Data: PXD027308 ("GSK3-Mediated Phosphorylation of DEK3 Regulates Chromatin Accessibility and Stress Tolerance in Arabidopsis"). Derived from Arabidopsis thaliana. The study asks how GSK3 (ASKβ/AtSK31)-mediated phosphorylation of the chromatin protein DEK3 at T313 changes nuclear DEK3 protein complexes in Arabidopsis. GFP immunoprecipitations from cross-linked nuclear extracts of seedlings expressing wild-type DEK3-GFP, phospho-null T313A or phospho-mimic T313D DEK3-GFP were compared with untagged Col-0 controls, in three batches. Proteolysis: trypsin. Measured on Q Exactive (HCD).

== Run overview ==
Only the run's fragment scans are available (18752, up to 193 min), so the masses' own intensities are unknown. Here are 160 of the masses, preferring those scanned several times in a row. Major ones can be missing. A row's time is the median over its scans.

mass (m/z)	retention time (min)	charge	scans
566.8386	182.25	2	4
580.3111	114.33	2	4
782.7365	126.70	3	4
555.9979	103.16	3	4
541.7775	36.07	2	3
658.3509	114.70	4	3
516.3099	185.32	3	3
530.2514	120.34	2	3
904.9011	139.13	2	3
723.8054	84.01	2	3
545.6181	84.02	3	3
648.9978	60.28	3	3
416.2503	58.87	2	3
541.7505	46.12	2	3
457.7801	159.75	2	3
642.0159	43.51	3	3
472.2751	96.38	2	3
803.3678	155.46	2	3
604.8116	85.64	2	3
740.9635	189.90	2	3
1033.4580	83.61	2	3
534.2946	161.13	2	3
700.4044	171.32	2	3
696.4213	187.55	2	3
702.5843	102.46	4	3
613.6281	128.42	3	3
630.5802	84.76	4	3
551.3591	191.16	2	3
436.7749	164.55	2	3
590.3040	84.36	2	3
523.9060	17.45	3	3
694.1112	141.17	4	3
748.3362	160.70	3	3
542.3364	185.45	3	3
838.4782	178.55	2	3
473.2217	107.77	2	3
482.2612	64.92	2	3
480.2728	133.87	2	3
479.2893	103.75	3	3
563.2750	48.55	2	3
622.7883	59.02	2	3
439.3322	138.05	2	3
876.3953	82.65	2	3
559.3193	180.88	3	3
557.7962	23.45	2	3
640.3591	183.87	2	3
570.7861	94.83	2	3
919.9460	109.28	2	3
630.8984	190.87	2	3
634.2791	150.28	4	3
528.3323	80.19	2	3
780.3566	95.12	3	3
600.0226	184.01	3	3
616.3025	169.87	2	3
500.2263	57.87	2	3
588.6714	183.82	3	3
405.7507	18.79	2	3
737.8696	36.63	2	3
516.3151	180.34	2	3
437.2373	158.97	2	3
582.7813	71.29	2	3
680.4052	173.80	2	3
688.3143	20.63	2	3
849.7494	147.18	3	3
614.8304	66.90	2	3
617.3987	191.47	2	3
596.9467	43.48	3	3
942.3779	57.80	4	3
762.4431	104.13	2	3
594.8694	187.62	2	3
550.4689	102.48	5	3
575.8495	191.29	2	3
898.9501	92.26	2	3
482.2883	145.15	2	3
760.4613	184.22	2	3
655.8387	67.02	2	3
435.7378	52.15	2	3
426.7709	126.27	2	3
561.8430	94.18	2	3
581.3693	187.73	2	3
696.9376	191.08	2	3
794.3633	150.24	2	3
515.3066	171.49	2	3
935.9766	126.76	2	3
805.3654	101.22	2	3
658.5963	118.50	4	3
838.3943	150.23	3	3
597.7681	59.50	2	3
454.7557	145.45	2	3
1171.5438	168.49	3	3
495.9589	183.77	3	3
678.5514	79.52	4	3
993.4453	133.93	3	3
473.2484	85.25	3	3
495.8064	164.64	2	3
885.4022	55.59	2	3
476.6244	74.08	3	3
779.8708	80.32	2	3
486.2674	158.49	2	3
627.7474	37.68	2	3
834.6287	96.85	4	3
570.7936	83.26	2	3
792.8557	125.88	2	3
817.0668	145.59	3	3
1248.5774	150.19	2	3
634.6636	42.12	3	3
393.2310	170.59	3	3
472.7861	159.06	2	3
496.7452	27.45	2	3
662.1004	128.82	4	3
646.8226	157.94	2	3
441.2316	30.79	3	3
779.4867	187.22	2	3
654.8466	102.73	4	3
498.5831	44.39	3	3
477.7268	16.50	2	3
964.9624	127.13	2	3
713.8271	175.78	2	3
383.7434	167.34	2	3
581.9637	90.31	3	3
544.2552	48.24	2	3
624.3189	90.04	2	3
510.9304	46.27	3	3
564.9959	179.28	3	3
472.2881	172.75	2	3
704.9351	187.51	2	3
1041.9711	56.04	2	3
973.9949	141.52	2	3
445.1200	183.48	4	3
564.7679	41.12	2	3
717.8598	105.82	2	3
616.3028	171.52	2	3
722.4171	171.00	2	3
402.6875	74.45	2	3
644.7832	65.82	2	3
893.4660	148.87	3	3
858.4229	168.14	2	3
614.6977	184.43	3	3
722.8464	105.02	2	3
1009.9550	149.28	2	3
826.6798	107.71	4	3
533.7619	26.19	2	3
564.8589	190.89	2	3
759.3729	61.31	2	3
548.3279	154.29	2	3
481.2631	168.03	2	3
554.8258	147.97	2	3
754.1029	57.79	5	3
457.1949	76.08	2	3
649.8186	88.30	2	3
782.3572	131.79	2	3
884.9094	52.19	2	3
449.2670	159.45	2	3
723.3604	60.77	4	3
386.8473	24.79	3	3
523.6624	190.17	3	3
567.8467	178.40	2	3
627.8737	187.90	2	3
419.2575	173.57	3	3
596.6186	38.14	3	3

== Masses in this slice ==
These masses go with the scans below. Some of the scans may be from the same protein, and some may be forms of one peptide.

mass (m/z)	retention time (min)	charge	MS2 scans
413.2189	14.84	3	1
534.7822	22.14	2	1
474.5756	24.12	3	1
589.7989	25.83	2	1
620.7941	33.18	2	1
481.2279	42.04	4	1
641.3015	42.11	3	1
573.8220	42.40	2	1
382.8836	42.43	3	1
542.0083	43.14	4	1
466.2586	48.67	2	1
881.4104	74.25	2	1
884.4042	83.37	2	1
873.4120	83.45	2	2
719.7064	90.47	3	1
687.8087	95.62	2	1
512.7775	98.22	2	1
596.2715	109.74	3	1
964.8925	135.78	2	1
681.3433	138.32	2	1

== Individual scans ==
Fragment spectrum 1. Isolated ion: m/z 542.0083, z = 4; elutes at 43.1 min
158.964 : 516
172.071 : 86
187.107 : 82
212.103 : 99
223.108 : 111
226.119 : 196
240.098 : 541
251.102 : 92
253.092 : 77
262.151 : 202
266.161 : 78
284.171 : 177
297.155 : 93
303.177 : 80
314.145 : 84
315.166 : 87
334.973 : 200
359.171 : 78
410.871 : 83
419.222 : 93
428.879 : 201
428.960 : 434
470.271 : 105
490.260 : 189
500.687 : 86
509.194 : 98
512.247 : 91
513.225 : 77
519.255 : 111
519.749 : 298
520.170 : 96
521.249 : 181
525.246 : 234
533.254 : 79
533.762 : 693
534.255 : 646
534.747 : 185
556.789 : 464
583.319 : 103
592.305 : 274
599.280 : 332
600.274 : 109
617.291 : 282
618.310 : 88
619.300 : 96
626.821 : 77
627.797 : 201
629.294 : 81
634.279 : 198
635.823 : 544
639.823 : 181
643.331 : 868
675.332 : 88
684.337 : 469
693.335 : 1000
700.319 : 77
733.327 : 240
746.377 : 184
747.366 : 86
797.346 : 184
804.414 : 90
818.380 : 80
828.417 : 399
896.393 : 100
Assignments: 284.171 y(2) +HK | 470.271 y(4) +VS | 700.319 y(6) +DD | 828.417 y(7) +K | 556.789 y(10)^2+ +GQV | 592.305 y(11)^2+ +A | 635.823 y(12)^2+ +S | 693.335 y(13)^2+ +D | 818.380 y(15)^2+ +SY | 315.166 b(3) +DKA | 617.291 b(6) +SQS | 266.161 y(2)-18 | 626.821 y(12)-18^2+ | 684.337 y(13)-18^2+ | 226.119 b(2)-18 | 297.155 b(3)-18 | 512.247 b(5)-18 | 513.225 b(5)-17 | 599.280 b(6)-18
Ranked matches:
#1 DKASQSYDSAGQVKDDVSHK - 0.99
Protein: Late embryogenesis abundant protein (LEA) family protein (At3g17520, F4J573)

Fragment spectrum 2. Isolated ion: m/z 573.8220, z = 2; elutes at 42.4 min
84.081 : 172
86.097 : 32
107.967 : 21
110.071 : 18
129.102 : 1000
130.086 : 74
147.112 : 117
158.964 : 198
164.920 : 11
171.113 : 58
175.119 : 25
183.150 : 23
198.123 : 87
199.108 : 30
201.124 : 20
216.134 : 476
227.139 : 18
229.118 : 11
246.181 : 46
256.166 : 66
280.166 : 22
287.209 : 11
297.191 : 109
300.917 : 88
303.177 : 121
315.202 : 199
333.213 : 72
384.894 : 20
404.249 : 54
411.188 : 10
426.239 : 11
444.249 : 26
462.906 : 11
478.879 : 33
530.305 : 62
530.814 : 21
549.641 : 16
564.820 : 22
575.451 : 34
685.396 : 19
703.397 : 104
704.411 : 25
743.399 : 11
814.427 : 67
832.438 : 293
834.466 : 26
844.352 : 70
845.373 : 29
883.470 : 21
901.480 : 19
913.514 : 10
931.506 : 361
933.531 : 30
Assignments: 147.112 y(1) +K | 246.181 y(2) +V | 333.213 y(3) +S | 404.249 y(4) +A | 703.397 y(7) +EGL | 832.438 y(8) +E | 931.506 y(9) +V | 530.305 y(10)^2+ +K | 216.134 b(2) +SK | 315.202 b(3) +V | 743.399 b(7) | 814.427 b(8) +A | 129.102 y(1)-18 | 130.086 y(1)-17 | 198.123 b(2)-18 | 199.108 b(2)-17 | 297.191 b(3)-18 | 426.239 b(4)-18 | 287.209 a(3) | 564.820 parent-18^2+ | 171.113 internal GL | 201.124 internal VE-28 | 229.118 internal VE | 84.081 immonium K-17 | 86.097 immonium L/I
Ranked matches:
#1 SKVEEGLASVK - 0.99
Protein: Late embryogenesis abundant protein (LEA) family protein (At3g17520, F4J573)

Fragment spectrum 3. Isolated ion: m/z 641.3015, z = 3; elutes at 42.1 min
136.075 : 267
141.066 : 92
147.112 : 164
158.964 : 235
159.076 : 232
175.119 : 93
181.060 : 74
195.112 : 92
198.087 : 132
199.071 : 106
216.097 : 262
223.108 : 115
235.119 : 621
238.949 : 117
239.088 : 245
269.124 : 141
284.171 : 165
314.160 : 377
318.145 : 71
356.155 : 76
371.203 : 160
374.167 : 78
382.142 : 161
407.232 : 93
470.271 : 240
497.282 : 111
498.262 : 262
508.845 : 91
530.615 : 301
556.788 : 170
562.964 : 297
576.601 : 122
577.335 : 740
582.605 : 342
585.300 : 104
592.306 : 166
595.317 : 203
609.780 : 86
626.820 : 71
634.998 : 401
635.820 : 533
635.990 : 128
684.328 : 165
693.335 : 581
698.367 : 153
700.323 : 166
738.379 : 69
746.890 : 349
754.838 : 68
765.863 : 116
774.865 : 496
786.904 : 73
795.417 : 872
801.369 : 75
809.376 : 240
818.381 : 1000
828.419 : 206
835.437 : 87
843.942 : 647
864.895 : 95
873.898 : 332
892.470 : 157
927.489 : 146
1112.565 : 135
Against scan 1, this peptide measures about 243.12 Da lighter. Recurring here: scan 1's y(4), y(6), y(7), y(10)^2+, y(11)^2+, y(12)^2+, y(13)^2+ and y(15)^2+. Moved by the same mass: scan 1's b(6) to 374.167 (b(4) here).
Assignments: 147.112 y(1) +K | 284.171 y(2) +H | 371.203 y(3) +S | 470.271 y(4) +V | 585.300 y(5) +D | 700.323 y(6) +D | 828.419 y(7) +K | 927.489 y(8) +V | 1112.565 y(10) +GQ | 556.788 y(10)^2+ | 592.306 y(11)^2+ +A | 635.820 y(12)^2+ +S | 693.335 y(13)^2+ +D | 774.865 y(14)^2+ +Y | 818.381 y(15)^2+ +S | 159.076 b(2) +AS | 374.167 b(4) +QS | 626.820 y(12)-18^2+ | 684.328 y(13)-18^2+ | 765.863 y(14)-18^2+ | 809.376 y(15)-18^2+ | 873.898 y(16)-17^2+ | 141.066 b(2)-18 | 269.124 b(3)-18 | 356.155 b(4)-18 | 198.087 internal SQ-18 | 216.097 internal SQ | 136.075 immonium Y
Ranked matches:
#1 ASQSYDSAGQVKDDVSHK - 0.99
Protein: Late embryogenesis abundant protein (LEA) family protein (At3g17520, F4J573)

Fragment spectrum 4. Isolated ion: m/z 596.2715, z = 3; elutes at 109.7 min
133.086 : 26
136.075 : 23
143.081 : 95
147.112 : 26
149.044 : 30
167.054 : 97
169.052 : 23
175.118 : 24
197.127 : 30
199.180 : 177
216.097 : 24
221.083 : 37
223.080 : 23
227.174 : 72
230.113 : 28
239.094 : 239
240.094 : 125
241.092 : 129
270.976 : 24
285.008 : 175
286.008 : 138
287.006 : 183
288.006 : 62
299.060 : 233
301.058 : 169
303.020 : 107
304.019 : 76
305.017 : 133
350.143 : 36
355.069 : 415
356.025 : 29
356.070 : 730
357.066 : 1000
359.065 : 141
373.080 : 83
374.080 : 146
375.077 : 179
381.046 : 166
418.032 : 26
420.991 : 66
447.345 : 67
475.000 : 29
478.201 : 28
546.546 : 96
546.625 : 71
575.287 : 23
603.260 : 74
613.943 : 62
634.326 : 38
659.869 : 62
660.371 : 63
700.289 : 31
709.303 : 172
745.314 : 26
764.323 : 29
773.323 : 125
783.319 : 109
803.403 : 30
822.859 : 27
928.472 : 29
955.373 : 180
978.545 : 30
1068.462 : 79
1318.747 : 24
Assignments: 175.118 y(1) +R | 634.326 y(5) | 783.319 y(6) +C[+45.9877] | 955.373 y(8) +GD | 1068.462 y(9) +L | 603.260 y(10)^2+ +H | 709.303 y(12)^2+ +PD | 773.323 y(14)^2+ +GA | 822.859 y(15)^2+ +V | 143.081 b(2) +AA | 700.289 y(12)-18^2+ | 764.323 y(14)-18^2+
Ranked matches:
#1 AAVGAPDHLGDC[+45.9877]PFSQR - 0.90
Protein: Glutathione S-transferase DHAR1, mitochondrial (DHAR1, Q9FWR4)

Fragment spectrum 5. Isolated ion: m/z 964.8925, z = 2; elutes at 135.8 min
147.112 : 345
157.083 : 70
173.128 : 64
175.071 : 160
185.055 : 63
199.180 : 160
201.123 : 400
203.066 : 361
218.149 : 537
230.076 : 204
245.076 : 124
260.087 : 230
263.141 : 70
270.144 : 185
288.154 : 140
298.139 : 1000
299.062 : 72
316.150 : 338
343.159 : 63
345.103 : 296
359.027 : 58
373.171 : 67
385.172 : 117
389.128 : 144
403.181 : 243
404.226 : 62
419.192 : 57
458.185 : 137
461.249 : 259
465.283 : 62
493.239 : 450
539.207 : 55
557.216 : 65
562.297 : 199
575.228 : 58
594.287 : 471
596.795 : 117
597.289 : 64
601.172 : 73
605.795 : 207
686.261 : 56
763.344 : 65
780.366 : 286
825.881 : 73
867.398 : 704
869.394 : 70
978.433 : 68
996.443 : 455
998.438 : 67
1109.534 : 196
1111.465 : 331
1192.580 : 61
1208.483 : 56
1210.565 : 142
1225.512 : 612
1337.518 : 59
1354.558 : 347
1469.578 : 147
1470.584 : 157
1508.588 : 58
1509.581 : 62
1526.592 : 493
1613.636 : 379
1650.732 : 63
Assignments: 147.112 y(1) +K | 218.149 y(2) +A | 493.239 y(4) +GW[Dioxidation] | 594.287 y(5) +T | 780.366 y(6) +W | 867.398 y(7) +S | 996.443 y(8) +E | 1111.465 y(9) +D | 1225.512 y(10) +N | 1354.558 y(11) +E | 1469.578 y(12) +D | 1526.592 y(13) +G | 1613.636 y(14) +S | 203.066 b(2) +DS | 316.150 b(3) +L | 403.181 b(4) +S | 575.228 b(6) +GD | 201.123 y(2)-17 | 419.192 y(3)-17 | 763.344 y(6)-17 | 978.433 y(8)-18 | 1208.483 y(10)-17 | 1337.518 y(11)-17 | 1508.588 y(13)-18 | 1509.581 y(13)-17 | 185.055 b(2)-18 | 298.139 b(3)-18 | 385.172 b(4)-18 | 557.216 b(6)-18 | 686.261 b(7)-18 | 175.071 a(2) | 288.154 a(3) | 230.076 internal ND | 245.076 internal DE | 260.087 internal SGD | 373.171 internal LSGD | 389.128 internal SGDE | 1470.584 y(12) M+1
Ranked matches:
#1 DSLSGDENDESWTGW[Dioxidation]AK - 0.55
#2 DSLSGDENDESW[Dioxidation]TGWAK - 0.30
Protein: Late embryogenesis abundant protein (LEA) family protein (At3g17520, F4J573)

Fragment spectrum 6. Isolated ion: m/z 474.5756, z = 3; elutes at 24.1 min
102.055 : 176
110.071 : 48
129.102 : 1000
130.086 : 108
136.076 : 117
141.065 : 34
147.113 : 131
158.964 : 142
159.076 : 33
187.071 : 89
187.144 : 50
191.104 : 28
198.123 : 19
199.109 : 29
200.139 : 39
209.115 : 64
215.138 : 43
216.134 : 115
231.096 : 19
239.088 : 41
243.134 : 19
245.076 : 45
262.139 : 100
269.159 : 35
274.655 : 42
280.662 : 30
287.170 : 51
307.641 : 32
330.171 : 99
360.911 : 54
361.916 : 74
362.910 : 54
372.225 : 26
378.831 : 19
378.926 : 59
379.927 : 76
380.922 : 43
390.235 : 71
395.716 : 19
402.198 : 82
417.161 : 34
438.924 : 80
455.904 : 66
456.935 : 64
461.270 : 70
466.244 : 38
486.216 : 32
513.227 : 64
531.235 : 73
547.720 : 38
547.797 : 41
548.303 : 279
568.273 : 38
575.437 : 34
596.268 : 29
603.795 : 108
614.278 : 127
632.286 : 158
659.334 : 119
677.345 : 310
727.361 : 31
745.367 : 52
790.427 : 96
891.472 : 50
Assignments: 147.113 y(1) +K | 262.139 y(2) +D | 390.235 y(3) +K | 461.270 y(4) +A | 548.303 y(5) +S | 274.655 y(5)^2+ | 677.345 y(6) +E | 790.427 y(7) +L | 395.716 y(7)^2+ | 891.472 y(8) +T | 568.273 y(10)^2+ +DE | 603.795 y(11)^2+ +A | 216.134 b(2) +SK | 287.170 b(3) +A | 402.198 b(4) +D | 531.235 b(5) +E | 632.286 b(6) +T | 745.367 b(7) +L | 129.102 y(1)-18 | 130.086 y(1)-17 | 372.225 y(3)-18 | 659.334 y(6)-18 | 330.171 y(6)-18^2+ | 198.123 b(2)-18 | 199.109 b(2)-17 | 269.159 b(3)-18 | 513.227 b(5)-18 | 614.278 b(6)-18 | 307.641 b(6)-18^2+ | 727.361 b(7)-18 | 141.065 internal SA-18 | 159.076 internal SA | 187.071 internal AD | 187.144 internal TL-28 | 200.139 internal KA | 215.138 internal TL | 231.096 internal ET | 243.134 internal LE | 245.076 internal DE | 417.161 internal ADET | 102.055 immonium E
Ranked matches:
#1 SKADETLESAKDK - 0.99
Protein: Late embryogenesis abundant protein (LEA) family protein (At3g17520, F4J573)

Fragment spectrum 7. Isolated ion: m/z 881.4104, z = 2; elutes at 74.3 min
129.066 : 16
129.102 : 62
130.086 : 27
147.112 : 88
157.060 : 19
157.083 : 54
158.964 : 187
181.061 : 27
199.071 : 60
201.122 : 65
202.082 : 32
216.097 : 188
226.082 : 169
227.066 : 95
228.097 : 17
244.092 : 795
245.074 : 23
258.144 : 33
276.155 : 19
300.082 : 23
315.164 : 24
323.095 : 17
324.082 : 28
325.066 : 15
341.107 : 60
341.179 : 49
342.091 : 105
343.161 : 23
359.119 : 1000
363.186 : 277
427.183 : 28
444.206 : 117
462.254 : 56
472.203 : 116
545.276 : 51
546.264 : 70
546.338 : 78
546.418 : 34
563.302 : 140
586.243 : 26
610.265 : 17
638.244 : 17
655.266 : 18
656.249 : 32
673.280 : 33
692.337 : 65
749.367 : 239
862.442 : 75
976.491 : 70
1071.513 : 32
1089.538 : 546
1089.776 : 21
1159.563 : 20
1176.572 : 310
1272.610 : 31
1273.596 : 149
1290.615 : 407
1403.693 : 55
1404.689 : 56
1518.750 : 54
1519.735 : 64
Assignments: 147.112 y(1) +K | 276.155 y(2) +E | 363.186 y(3) +S | 462.254 y(4) +V | 563.302 y(5) +T | 692.337 y(6) +E | 749.367 y(7) +G | 862.442 y(8) +L | 976.491 y(9) +N | 1089.538 y(10) +P[Oxidation] | 545.276 y(10)^2+ | 1176.572 y(11) +S | 1290.615 y(12) +N | 1403.693 y(13) +I | 244.092 b(2) +NE | 359.119 b(3) +D | 472.203 b(4) +I | 586.243 b(5) +N | 673.280 b(6) +S | 129.102 y(1)-18 | 130.086 y(1)-17 | 258.144 y(2)-18 | 1272.610 y(12)-18 | 1273.596 y(12)-17 | 226.082 b(2)-18 | 227.066 b(2)-17 | 341.107 b(3)-18 | 342.091 b(3)-17 | 655.266 b(6)-18 | 656.249 b(6)-17 | 216.097 a(2) | 444.206 a(4) | 201.122 internal TV | 202.082 internal NS | 228.097 internal P[Oxidation]N | 245.074 internal ED | 315.164 internal INS | 341.179 internal P[Oxidation]NL | 343.161 internal DIN | 1404.689 y(13) M+1
Ranked matches:
#1 NEDINSP[Oxidation]NLGETVSEK - 0.90
Protein: Late embryogenesis abundant protein (LEA) family protein (At3g17520, F4J573)

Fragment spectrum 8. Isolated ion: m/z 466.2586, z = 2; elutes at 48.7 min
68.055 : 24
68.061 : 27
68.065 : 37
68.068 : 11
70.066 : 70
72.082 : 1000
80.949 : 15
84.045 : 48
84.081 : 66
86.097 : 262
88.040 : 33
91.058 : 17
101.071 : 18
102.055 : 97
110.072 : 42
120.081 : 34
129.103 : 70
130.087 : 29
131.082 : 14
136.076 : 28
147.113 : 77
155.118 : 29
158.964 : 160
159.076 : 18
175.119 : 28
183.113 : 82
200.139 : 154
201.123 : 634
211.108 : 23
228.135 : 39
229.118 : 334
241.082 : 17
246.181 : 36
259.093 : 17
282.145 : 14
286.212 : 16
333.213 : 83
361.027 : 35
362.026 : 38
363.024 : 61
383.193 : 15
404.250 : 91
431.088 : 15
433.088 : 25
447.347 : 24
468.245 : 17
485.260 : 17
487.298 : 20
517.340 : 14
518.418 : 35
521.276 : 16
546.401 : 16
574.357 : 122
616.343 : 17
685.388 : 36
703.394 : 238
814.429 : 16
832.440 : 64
Compared with scan 2, this peptide measures about 215.13 Da lighter. Recurring here: scan 2's y(1), y(2), y(3), y(4), y(7) and y(8).
Assignments: 147.113 y(1) +K | 246.181 y(2) +V | 333.213 y(3) +S | 404.250 y(4) +A | 574.357 y(6) +GL | 703.394 y(7) +E | 832.440 y(8) +E | 229.118 b(2) +VE | 129.103 y(1)-18 | 130.087 y(1)-17 | 685.388 y(7)-18 | 814.429 y(8)-18 | 211.108 b(2)-18 | 201.123 a(2) | 131.082 internal AS-28 | 159.076 internal AS | 241.082 internal EE-18 | 259.093 internal EE | 72.082 immonium V | 84.045 immonium E-18 | 84.081 immonium K-17 | 86.097 immonium L/I | 102.055 immonium E
Ranked matches:
#1 VEEGLASVK - 0.99
Protein: Late embryogenesis abundant protein (LEA) family protein (At3g17520, F4J573)

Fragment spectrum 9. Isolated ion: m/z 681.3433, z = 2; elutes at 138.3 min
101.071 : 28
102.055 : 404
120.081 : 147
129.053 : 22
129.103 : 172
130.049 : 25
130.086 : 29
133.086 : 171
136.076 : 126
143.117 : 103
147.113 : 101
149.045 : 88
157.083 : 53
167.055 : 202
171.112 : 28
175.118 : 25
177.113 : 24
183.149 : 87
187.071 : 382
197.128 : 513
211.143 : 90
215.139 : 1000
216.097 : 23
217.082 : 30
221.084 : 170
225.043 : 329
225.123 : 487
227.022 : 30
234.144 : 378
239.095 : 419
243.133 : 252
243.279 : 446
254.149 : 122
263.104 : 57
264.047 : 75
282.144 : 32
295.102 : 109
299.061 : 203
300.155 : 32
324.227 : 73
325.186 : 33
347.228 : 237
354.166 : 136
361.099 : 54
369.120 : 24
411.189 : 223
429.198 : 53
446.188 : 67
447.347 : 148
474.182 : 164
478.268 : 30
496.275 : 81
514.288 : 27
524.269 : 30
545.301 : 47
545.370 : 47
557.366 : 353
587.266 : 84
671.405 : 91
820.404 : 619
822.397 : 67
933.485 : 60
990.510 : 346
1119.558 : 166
Assignments: 147.113 y(1) +K | 234.144 y(2) +S | 347.228 y(3) +I | 557.366 y(5) +PI | 671.405 y(6) +N | 820.404 y(7) +C[+45.9877] | 933.485 y(8) +I | 990.510 y(9) +G | 1119.558 y(10) +E | 243.133 b(2) +EL | 429.198 b(4) +EG | 129.103 y(1)-18 | 130.086 y(1)-17 | 225.123 b(2)-18 | 354.166 b(3)-18 | 411.189 b(4)-18 | 524.269 b(5)-18 | 102.055 a(1) | 215.139 a(2) | 143.117 internal GI-28 | 171.112 internal GI | 183.149 internal PI-28 | 187.071 internal EG | 211.143 internal PI | 264.047 internal C[+45.9877]N | 282.144 internal LEG-18 | 300.155 internal LEG | 324.227 internal PII | 325.186 internal NPI | 361.099 internal C[+45.9877]NP | 474.182 internal IC[+45.9877]NP
Ranked matches:
#1 ELEGIC[+45.9877]NPIISK - 0.90
Protein: Heat shock 70 kDa protein 5 (HSP70-5, Q9S9N1)

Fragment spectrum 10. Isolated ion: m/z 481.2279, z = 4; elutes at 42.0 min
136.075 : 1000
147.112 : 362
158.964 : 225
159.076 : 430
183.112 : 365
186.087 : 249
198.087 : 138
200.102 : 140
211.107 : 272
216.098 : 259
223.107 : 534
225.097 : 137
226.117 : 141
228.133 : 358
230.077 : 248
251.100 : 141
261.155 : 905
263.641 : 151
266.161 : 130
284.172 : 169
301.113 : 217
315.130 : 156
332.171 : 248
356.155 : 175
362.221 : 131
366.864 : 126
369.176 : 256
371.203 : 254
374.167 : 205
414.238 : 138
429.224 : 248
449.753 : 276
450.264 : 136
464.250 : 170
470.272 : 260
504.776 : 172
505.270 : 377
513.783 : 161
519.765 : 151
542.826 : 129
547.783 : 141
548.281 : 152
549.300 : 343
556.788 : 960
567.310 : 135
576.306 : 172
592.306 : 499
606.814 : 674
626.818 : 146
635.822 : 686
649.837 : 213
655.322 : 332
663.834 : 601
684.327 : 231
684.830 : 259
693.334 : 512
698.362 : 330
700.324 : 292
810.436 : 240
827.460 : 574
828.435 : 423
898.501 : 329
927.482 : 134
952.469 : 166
Same neutral mass as scan 3, at another charge and at about the same time. Recurring here: scan 3's y(3), y(4), y(6), y(8), y(10)^2+, y(11)^2+, y(12)^2+ and y(13)^2+.
Assignments: 147.112 y(1) +K | 284.172 y(2) +H | 371.203 y(3) +S | 470.272 y(4) +V | 700.324 y(6) +DD | 927.482 y(8) +VK | 464.250 y(8)^2+ | 556.788 y(10)^2+ +GQ | 592.306 y(11)^2+ +A | 635.822 y(12)^2+ +S | 693.334 y(13)^2+ +D | 159.076 b(2) +AS | 374.167 b(4) +QS | 266.161 y(2)-18 | 519.765 y(9)-17^2+ | 547.783 y(10)-18^2+ | 626.818 y(12)-18^2+ | 684.327 y(13)-18^2+ | 356.155 b(4)-18 | 186.087 internal GQ | 198.087 internal SQ-18 | 216.098 internal SQ | 223.107 internal SY-28 | 225.097 internal SH | 228.133 internal QV | 251.100 internal SY | 136.075 immonium Y | 548.281 y(10)-18^2+ M+1 | 684.830 y(13)-18^2+ M+1
Ranked matches:
#1 ASQSYDSAGQVKDDVSHK - 0.99
Protein: Late embryogenesis abundant protein (LEA) family protein (At3g17520, F4J573)

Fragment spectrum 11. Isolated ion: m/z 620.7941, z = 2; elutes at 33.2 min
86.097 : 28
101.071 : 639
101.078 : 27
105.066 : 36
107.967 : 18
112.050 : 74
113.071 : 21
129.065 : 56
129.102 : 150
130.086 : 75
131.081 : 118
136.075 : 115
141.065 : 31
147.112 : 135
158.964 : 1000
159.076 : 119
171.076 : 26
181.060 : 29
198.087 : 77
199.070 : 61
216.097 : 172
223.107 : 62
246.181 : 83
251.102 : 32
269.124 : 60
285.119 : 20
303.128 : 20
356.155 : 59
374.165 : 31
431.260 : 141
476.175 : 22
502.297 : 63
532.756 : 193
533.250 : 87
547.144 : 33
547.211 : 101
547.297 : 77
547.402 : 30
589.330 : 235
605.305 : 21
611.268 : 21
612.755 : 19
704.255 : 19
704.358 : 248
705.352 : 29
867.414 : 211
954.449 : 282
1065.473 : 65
Compared with scan 10, the neutral mass is about 681.31 Da lighter. Shared peaks include that scan's b(2), b(4) and y(1). Moved by the same mass: that scan's y(8) to 246.181 (y(2) here).
Assignments: 147.112 y(1) +K | 246.181 y(2) +V | 431.260 y(4) +GQ | 502.297 y(5) +A | 589.330 y(6) +S | 704.358 y(7) +D | 867.414 y(8) +Y | 954.449 y(9) +S | 159.076 b(2) +AS | 374.165 b(4) +QS | 129.102 y(1)-18 | 130.086 y(1)-17 | 1065.473 y(10)-17 | 532.756 y(10)-18^2+ | 141.065 b(2)-18 | 269.124 b(3)-18 | 356.155 b(4)-18 | 131.081 a(2) | 129.065 internal AG | 198.087 internal SQ-18 | 216.097 internal SQ | 223.107 internal SY-28 | 251.102 internal SY | 285.119 internal SQS-18 | 303.128 internal SQS | 101.071 immonium Q | 136.075 immonium Y
Ranked matches:
#1 ASQSYDSAGQVK - 0.99
Protein: Late embryogenesis abundant protein (LEA) family protein (At3g17520, F4J573)

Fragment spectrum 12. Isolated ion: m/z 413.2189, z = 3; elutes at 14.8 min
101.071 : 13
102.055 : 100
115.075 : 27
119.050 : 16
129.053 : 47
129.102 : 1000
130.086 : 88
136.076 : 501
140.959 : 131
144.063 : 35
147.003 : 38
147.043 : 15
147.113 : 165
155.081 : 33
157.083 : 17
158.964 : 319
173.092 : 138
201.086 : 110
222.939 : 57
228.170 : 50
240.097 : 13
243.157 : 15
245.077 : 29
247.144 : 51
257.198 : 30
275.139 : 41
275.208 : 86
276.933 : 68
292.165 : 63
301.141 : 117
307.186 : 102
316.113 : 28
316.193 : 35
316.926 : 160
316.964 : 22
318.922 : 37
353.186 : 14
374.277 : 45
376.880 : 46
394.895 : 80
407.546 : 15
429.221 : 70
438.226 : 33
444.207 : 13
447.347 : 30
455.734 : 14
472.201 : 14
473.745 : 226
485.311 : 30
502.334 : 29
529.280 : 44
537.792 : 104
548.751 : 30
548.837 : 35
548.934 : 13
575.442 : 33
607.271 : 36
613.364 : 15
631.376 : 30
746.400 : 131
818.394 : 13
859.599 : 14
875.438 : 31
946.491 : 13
Assignments: 147.113 y(1) +K | 275.208 y(2) +K | 374.277 y(3) +V | 502.334 y(4) +Q | 631.376 y(5) +E | 316.193 y(5)^2+ | 746.400 y(6) +D | 875.438 y(7) +E | 438.226 y(7)^2+ | 946.491 y(8) +A | 473.745 y(8)^2+ | 537.792 y(9)^2+ +K | 292.165 b(2) +YK | 607.271 b(5) +AED | 129.102 y(1)-18 | 130.086 y(1)-17 | 257.198 y(2)-18 | 485.311 y(4)-17 | 243.157 y(4)-17^2+ | 613.364 y(5)-18 | 307.186 y(5)-18^2+ | 429.221 y(7)-18^2+ | 529.280 y(9)-17^2+ | 275.139 b(2)-17 | 407.546 parent-17^3+ | 316.113 internal AED | 444.207 internal KAED | 472.201 internal DEQV | 101.071 immonium Q | 102.055 immonium E | 136.076 immonium Y
Ranked matches:
#1 YKAEDEQVKK - 0.99
Protein: Heat shock 70 kDa protein 5 (HSP70-5, Q9S9N1)

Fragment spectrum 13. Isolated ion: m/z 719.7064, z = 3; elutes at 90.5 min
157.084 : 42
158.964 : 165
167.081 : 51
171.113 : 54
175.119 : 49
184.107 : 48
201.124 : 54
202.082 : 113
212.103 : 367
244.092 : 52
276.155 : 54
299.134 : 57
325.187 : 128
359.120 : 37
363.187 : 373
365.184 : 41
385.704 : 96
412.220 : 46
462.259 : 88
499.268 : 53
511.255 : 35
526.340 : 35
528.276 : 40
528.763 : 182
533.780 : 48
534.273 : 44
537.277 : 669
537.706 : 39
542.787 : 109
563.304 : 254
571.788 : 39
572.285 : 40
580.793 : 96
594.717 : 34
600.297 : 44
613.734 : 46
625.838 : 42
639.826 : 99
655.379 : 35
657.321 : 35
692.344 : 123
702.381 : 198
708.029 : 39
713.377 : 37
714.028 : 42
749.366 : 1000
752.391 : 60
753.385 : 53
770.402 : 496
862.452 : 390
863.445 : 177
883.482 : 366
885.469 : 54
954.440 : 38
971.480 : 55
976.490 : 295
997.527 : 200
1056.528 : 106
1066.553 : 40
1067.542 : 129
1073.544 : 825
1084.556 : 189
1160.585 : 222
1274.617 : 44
Compared with scan 7, the neutral mass is about 395.29 Da heavier. Shared peaks include scan 7's y(2), y(3), y(4), y(5), y(6), y(7), y(8) and y(9).
Assignments: 276.155 y(2) +EK | 363.187 y(3) +S | 462.259 y(4) +V | 563.304 y(5) +T | 692.344 y(6) +E | 749.366 y(7) +G | 862.452 y(8) +L | 976.490 y(9) +N | 1073.544 y(10) +P | 537.277 y(10)^2+ | 1160.585 y(11) +S | 580.793 y(11)^2+ | 1274.617 y(12) +N | 171.113 b(2) +IG | 526.340 b(5) +IKN | 655.379 b(6) +E | 770.402 b(7) +D | 385.704 b(7)^2+ | 883.482 b(8) +I | 997.527 b(9) +N | 499.268 b(9)^2+ | 1084.556 b(10) +S | 542.787 b(10)^2+ | 1056.528 y(10)-17 | 528.276 y(10)-18^2+ | 528.763 y(10)-17^2+ | 571.788 y(11)-18^2+ | 572.285 y(11)-17^2+ | 752.391 b(7)-18 | 753.385 b(7)-17 | 1066.553 b(10)-18 | 1067.542 b(10)-17 | 533.780 b(10)-18^2+ | 534.273 b(10)-17^2+ | 639.826 b(12)-17^2+ | 714.028 parent-17^3+ | 184.107 internal PN-28 | 201.124 internal TV | 202.082 internal NS | 212.103 internal PN | 244.092 internal NE | 299.134 internal NSP | 325.187 internal PNL | 359.120 internal NED | 412.220 internal INSP
Ranked matches:
#1 IGIKNEDINSPNLGETVSEK - 0.99
Protein: Late embryogenesis abundant protein (LEA) family protein (At3g17520, F4J573)

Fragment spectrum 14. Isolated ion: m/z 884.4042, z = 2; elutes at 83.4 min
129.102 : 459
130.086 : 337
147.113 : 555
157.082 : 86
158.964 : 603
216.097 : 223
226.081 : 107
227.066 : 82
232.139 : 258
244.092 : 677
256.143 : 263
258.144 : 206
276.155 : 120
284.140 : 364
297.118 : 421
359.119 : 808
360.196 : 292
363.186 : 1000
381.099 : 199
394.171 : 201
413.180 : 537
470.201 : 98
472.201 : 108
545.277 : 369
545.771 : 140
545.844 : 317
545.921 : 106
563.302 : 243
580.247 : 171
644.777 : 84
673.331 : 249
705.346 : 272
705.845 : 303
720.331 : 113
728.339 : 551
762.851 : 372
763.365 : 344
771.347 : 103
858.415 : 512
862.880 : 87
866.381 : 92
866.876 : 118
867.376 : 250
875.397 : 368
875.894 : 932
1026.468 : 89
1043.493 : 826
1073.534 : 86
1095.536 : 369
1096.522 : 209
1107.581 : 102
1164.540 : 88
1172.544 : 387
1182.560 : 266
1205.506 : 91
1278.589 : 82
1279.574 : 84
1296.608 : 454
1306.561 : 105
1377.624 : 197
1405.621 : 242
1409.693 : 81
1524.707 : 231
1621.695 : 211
Relative to scan 7, this peptide measures about 5.99 Da heavier. Recurring here: scan 7's b(2), b(3), b(4), y(1), y(2), y(3) and y(5). Shifted by that mass: scan 7's y(10) to 1095.536, y(11) to 1182.560, y(12) to 1296.608, y(13) to 1409.693.
Assignments: 147.113 y(1) +K | 276.155 y(2) +E | 363.186 y(3) +S | 563.302 y(5) +TV | 771.347 y(7) +GE[Cation:Na] | 1095.536 y(10) +PNL | 1182.560 y(11) +S | 1296.608 y(12) +N | 1409.693 y(13) +I | 705.346 y(13)^2+ | 1524.707 y(14) +D | 762.851 y(14)^2+ | 244.092 b(2) +NE | 359.119 b(3) +D | 472.201 b(4) +I | 1205.506 b(11) | 1306.561 b(12) +T | 1405.621 b(13) +V | 1621.695 b(15) +SE | 129.102 y(1)-18 | 130.086 y(1)-17 | 258.144 y(2)-18 | 1164.540 y(11)-18 | 1278.589 y(12)-18 | 1279.574 y(12)-17 | 226.081 b(2)-18 | 227.066 b(2)-17 | 216.097 a(2) | 1377.624 a(13) | 875.397 parent-18^2+ | 875.894 parent-17^2+ | 413.180 internal NSPN | 705.845 y(13)^2+ M+1
Ranked matches:
#1 NEDINSPNLGETVSEK + a sodium ion in place of a proton (+21.982 Da) (site open) - 0.90
Protein: Late embryogenesis abundant protein (LEA) family protein (At3g17520, F4J573)

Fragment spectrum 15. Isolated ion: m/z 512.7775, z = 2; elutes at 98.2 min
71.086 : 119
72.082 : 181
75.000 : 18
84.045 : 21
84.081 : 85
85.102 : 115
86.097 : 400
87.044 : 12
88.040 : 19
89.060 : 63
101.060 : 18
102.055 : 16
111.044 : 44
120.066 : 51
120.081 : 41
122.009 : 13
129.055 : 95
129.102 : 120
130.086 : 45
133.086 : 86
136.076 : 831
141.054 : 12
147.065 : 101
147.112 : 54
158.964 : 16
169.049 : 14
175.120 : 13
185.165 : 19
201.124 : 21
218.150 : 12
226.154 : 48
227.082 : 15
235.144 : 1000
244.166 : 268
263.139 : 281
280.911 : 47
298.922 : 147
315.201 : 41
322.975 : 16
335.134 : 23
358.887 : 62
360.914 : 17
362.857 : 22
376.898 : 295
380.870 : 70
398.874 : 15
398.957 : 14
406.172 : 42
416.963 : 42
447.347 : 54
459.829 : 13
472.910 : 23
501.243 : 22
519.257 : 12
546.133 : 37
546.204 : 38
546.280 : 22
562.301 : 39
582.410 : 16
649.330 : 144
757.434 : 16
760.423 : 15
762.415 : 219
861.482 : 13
Assignments: 147.112 y(1) +K | 244.166 y(2) +P | 315.201 y(3) +A | 562.301 y(5) +GW[Trp->Kynurenin] | 649.330 y(6) +S | 762.415 y(7) +I | 861.482 y(8) +V | 263.139 b(2) +YV | 129.102 y(1)-18 | 130.086 y(1)-17 | 226.154 y(2)-18 | 235.144 a(2) | 201.124 internal IS | 335.134 internal SGW[Trp->Kynurenin] | 406.172 internal SGW[Trp->Kynurenin]A | 72.082 immonium V | 84.081 immonium K-17 | 86.097 immonium L/I | 136.076 immonium Y
Ranked matches:
#1 YVISGW[Trp->Kynurenin]APK - 0.90
Protein: Glutathione S-transferase DHAR1, mitochondrial (DHAR1, Q9FWR4)

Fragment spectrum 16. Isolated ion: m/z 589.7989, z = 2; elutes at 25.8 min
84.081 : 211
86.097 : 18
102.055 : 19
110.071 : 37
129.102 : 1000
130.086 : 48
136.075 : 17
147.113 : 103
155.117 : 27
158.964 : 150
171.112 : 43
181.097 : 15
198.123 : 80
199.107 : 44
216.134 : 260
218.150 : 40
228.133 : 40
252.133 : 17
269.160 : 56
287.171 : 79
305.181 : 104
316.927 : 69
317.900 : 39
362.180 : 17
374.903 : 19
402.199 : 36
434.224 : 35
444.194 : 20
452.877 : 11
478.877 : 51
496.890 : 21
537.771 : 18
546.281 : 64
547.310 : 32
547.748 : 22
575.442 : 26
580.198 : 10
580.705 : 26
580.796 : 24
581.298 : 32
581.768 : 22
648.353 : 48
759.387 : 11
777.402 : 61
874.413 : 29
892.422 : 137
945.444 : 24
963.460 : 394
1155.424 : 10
Against scan 6, this peptide measures about 243.12 Da lighter. Recurring here: that scan's b(2), b(3), b(4) and y(1). Moved by the same mass: that scan's y(4) to 218.150 (y(2) here), y(5) to 305.181 (y(3) here), y(6) to 434.224 (y(4) here), y(7) to 547.310 (y(5) here), y(8) to 648.353 (y(6) here).
Assignments: 147.113 y(1) +K | 218.150 y(2) +A | 305.181 y(3) +S | 434.224 y(4) +E | 547.310 y(5) +L | 648.353 y(6) +T | 777.402 y(7) +E | 892.422 y(8) +D | 963.460 y(9) +A | 546.281 y(10)^2+ +K | 216.134 b(2) +SK | 287.171 b(3) +A | 402.199 b(4) +D | 874.413 b(8) | 129.102 y(1)-18 | 130.086 y(1)-17 | 759.387 y(7)-18 | 945.444 y(9)-18 | 537.771 y(10)-17^2+ | 198.123 b(2)-18 | 199.107 b(2)-17 | 269.160 b(3)-18 | 580.796 parent-18^2+ | 84.081 immonium K-17 | 86.097 immonium L/I | 102.055 immonium E | 581.298 parent-18^2+ M+1
Ranked matches:
#1 SKADETLESAK - 0.99
Protein: Late embryogenesis abundant protein (LEA) family protein (At3g17520, F4J573)

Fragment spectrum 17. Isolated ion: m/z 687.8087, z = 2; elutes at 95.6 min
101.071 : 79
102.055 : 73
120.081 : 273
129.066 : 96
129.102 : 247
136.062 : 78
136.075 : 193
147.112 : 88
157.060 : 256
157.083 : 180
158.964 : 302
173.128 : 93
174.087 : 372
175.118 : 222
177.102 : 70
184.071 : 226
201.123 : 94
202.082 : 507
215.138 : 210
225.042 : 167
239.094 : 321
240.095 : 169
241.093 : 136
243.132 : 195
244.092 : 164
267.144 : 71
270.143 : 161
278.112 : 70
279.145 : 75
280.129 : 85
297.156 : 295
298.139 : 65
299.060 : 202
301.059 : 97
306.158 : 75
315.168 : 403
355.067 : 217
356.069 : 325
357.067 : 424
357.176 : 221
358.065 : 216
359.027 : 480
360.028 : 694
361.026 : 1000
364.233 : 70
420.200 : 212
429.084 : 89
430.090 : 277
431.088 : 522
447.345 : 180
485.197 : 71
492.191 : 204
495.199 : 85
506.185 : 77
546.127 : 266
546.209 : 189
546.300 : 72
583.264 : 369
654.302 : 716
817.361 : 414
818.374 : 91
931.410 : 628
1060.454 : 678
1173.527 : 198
Assignments: 175.118 y(1) +R | 306.158 y(2) +M | 420.200 y(3) +N | 583.264 y(4) +Y | 654.302 y(5) +A | 817.361 y(6) +Y | 931.410 y(7) +N | 1060.454 y(8) +E | 1173.527 y(9) +L | 202.082 b(2) +NS | 315.168 b(3) +L | 184.071 b(2)-18 | 297.156 b(3)-18 | 298.139 b(3)-17 | 174.087 a(2) | 357.176 internal LEN | 102.055 immonium E | 136.075 immonium Y
Ranked matches:
#1 NSLENYAYNMR - 0.99
Protein: Heat shock 70 kDa protein 5 (HSP70-5, Q9S9N1)

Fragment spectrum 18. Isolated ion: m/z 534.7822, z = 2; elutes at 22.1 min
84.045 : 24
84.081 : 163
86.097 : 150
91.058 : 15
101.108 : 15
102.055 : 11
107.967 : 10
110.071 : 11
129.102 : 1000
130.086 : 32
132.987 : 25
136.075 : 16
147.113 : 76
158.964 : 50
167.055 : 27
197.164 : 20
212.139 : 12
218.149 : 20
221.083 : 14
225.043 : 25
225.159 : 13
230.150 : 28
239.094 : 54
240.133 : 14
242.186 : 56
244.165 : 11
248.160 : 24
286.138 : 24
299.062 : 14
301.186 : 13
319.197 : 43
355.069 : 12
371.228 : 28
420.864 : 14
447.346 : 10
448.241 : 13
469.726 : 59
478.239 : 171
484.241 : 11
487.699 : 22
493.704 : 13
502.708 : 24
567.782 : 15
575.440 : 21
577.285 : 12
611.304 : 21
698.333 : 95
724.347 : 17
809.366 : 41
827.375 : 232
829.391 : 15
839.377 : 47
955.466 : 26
Assignments: 147.113 y(1) +K | 218.149 y(2) +A | 319.197 y(3) +T | 448.241 y(4) +E | 611.304 y(5) +Y | 698.333 y(6) +S | 827.375 y(7) +E | 955.466 y(8) +K | 478.239 y(8)^2+ | 242.186 b(2) +IK | 371.228 b(3) +E | 129.102 y(1)-18 | 130.086 y(1)-17 | 301.186 y(3)-18 | 809.366 y(7)-18 | 469.726 y(8)-17^2+ | 225.159 b(2)-17 | 84.045 immonium E-18 | 84.081 immonium K-17 | 86.097 immonium L/I | 101.108 immonium K | 102.055 immonium E | 136.075 immonium Y
Ranked matches:
#1 IKESYETAK - 0.99
Protein: Late embryogenesis abundant protein (LEA) family protein (At3g17520, F4J573)

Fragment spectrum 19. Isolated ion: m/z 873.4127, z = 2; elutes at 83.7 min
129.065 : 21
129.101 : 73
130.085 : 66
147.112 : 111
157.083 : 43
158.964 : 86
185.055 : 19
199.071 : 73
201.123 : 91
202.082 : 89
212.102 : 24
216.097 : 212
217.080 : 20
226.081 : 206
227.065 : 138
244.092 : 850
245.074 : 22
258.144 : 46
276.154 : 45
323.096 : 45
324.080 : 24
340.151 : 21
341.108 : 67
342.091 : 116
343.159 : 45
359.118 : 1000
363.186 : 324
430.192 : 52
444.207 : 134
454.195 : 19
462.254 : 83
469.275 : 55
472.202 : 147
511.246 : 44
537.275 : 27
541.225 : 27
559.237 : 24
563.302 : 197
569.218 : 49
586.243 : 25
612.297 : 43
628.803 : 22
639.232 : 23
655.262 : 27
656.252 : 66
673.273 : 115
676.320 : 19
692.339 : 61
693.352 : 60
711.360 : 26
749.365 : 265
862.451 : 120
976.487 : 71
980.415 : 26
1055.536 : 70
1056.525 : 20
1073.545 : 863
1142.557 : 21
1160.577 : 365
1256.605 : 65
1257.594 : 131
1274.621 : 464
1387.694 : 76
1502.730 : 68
Compared with scan 7, the neutral mass is about 16.00 Da lighter. The peaks in common include scan 7's y(2), y(3), y(4), y(5), y(6), y(7), y(8) and y(9). Moved by the same mass, divided by the ion's charge: that scan's y(10) to 1073.545, y(10)^2+ to 537.275, y(11) to 1160.577, y(12) to 1274.621, y(13) to 1387.694.
Assignments: 147.112 y(1) +K | 276.154 y(2) +E | 363.186 y(3) +S | 462.254 y(4) +V | 563.302 y(5) +T | 692.339 y(6) +E | 749.365 y(7) +G | 862.451 y(8) +L | 976.487 y(9) +N | 1073.545 y(10) +P | 537.275 y(10)^2+ | 1160.577 y(11) +S | 1274.621 y(12) +N | 1387.694 y(13) +I | 1502.730 y(14) +D | 244.092 b(2) +NE | 359.118 b(3) +D | 472.202 b(4) +I | 586.243 b(5) +N | 673.273 b(6) +S | 129.101 y(1)-18 | 130.085 y(1)-17 | 258.144 y(2)-18 | 1055.536 y(10)-18 | 1056.525 y(10)-17 | 1142.557 y(11)-18 | 1256.605 y(12)-18 | 1257.594 y(12)-17 | 628.803 y(12)-18^2+ | 226.081 b(2)-18 | 227.065 b(2)-17 | 341.108 b(3)-18 | 342.091 b(3)-17 | 454.195 b(4)-18 | 569.218 b(5)-17 | 655.262 b(6)-18 | 656.252 b(6)-17 | 216.097 a(2) | 444.207 a(4) | 199.071 internal SE-18 | 201.123 internal TV | 202.082 internal NS | 212.102 internal PN | 217.080 internal SE | 245.074 internal ED | 343.159 internal DIN | 430.192 internal DINS | 511.246 internal PNLGE | 612.297 internal PNLGET
Ranked matches:
#1 NEDINSPNLGETVSEK - 0.99
Protein: Late embryogenesis abundant protein (LEA) family protein (At3g17520, F4J573)

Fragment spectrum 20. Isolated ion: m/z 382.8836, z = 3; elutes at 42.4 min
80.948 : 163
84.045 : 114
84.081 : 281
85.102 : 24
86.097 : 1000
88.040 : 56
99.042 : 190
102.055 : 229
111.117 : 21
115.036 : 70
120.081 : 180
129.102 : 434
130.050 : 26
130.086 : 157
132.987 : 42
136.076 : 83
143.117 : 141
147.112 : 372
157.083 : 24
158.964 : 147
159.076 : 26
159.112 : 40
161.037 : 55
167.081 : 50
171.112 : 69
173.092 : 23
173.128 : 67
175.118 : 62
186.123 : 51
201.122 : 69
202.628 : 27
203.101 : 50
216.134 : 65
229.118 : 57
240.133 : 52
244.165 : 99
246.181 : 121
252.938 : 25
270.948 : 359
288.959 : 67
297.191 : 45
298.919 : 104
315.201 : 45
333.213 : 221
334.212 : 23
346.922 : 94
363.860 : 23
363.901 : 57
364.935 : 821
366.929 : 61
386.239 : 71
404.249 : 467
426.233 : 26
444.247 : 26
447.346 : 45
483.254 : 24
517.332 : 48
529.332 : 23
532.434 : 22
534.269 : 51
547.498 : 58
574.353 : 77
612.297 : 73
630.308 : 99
The same neutral mass as scan 2, in a different charge state and at about the same time. Recurring here: scan 2's b(2), b(3), y(1), y(2), y(3) and y(4).
Assignments: 147.112 y(1) +K | 246.181 y(2) +V | 333.213 y(3) +S | 404.249 y(4) +A | 202.628 y(4)^2+ | 517.332 y(5) +L | 574.353 y(6) +G | 216.134 b(2) +SK | 315.201 b(3) +V | 444.247 b(4) +E | 630.308 b(6) +EG | 129.102 y(1)-18 | 130.086 y(1)-17 | 386.239 y(4)-18 | 297.191 b(3)-18 | 426.233 b(4)-18 | 612.297 b(6)-18 | 84.045 immonium E-18 | 84.081 immonium K-17 | 86.097 immonium L/I | 102.055 immonium E
Ranked matches:
#1 SKVEEGLASVK - 0.99
Protein: Late embryogenesis abundant protein (LEA) family protein (At3g17520, F4J573)

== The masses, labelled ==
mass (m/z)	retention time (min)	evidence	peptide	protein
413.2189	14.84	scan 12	YKAEDEQVKK	HSP70-5
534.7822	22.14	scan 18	IKESYETAK	Late embryogenesis abundant protein (LEA) family protein (F4J573)
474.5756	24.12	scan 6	SKADETLESAKDK	Late embryogenesis abundant protein (LEA) family protein (F4J573)
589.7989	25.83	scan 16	SKADETLESAK	Late embryogenesis abundant protein (LEA) family protein (F4J573)
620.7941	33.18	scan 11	ASQSYDSAGQVK	Late embryogenesis abundant protein (LEA) family protein (F4J573)
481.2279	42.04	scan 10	ASQSYDSAGQVKDDVSHK	Late embryogenesis abundant protein (LEA) family protein (F4J573)
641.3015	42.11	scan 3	ASQSYDSAGQVKDDVSHK	Late embryogenesis abundant protein (LEA) family protein (F4J573)
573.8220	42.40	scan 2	SKVEEGLASVK	Late embryogenesis abundant protein (LEA) family protein (F4J573)
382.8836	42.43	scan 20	SKVEEGLASVK	Late embryogenesis abundant protein (LEA) family protein (F4J573)
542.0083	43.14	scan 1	DKASQSYDSAGQVKDDVSHK	Late embryogenesis abundant protein (LEA) family protein (F4J573)
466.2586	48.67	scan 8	VEEGLASVK	Late embryogenesis abundant protein (LEA) family protein (F4J573)
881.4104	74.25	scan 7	NEDINSP[Oxidation]NLGETVSEK	Late embryogenesis abundant protein (LEA) family protein (F4J573)
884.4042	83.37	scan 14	NEDINSPNLGETVSEK plus a sodium ion in place of a proton (+21.982 Da), site not determined	Late embryogenesis abundant protein (LEA) family protein (F4J573)
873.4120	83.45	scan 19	NEDINSPNLGETVSEK	Late embryogenesis abundant protein (LEA) family protein (F4J573)
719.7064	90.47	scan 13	IGIKNEDINSPNLGETVSEK	Late embryogenesis abundant protein (LEA) family protein (F4J573)
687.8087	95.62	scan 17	NSLENYAYNMR	HSP70-5
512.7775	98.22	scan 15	YVISGW[Trp->Kynurenin]APK	DHAR1
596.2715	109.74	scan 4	AAVGAPDHLGDC[+45.9877]PFSQR	DHAR1
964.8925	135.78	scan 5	DSLSGDENDESWTGW[Dioxidation]AK (site uncertain)	Late embryogenesis abundant protein (LEA) family protein (F4J573)
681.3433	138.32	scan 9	ELEGIC[+45.9877]NPIISK	HSP70-5

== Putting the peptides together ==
- Scans 1, 2, 3, 5, 6, 7, 8, 10, 11, 13, 14, 16, 18, 19 and 20: 11 peptides of Late embryogenesis abundant protein (LEA) family protein (At3g17520, F4J573). These scans cover residues 107-137, 143-159, 162-181 and 240-261 of its 298 residues.
- Scans 4 and 15: 2 peptides of Glutathione S-transferase DHAR1, mitochondrial (DHAR1, Q9FWR4). These scans cover residues 9-25 and 202-210 of its 213 residues.
- Scans 9, 12 and 17: 3 peptides of Heat shock 70 kDa protein 5 (HSP70-5, Q9S9N1). These scans cover residues 530-539, 545-555 and 603-614 of its 646 residues.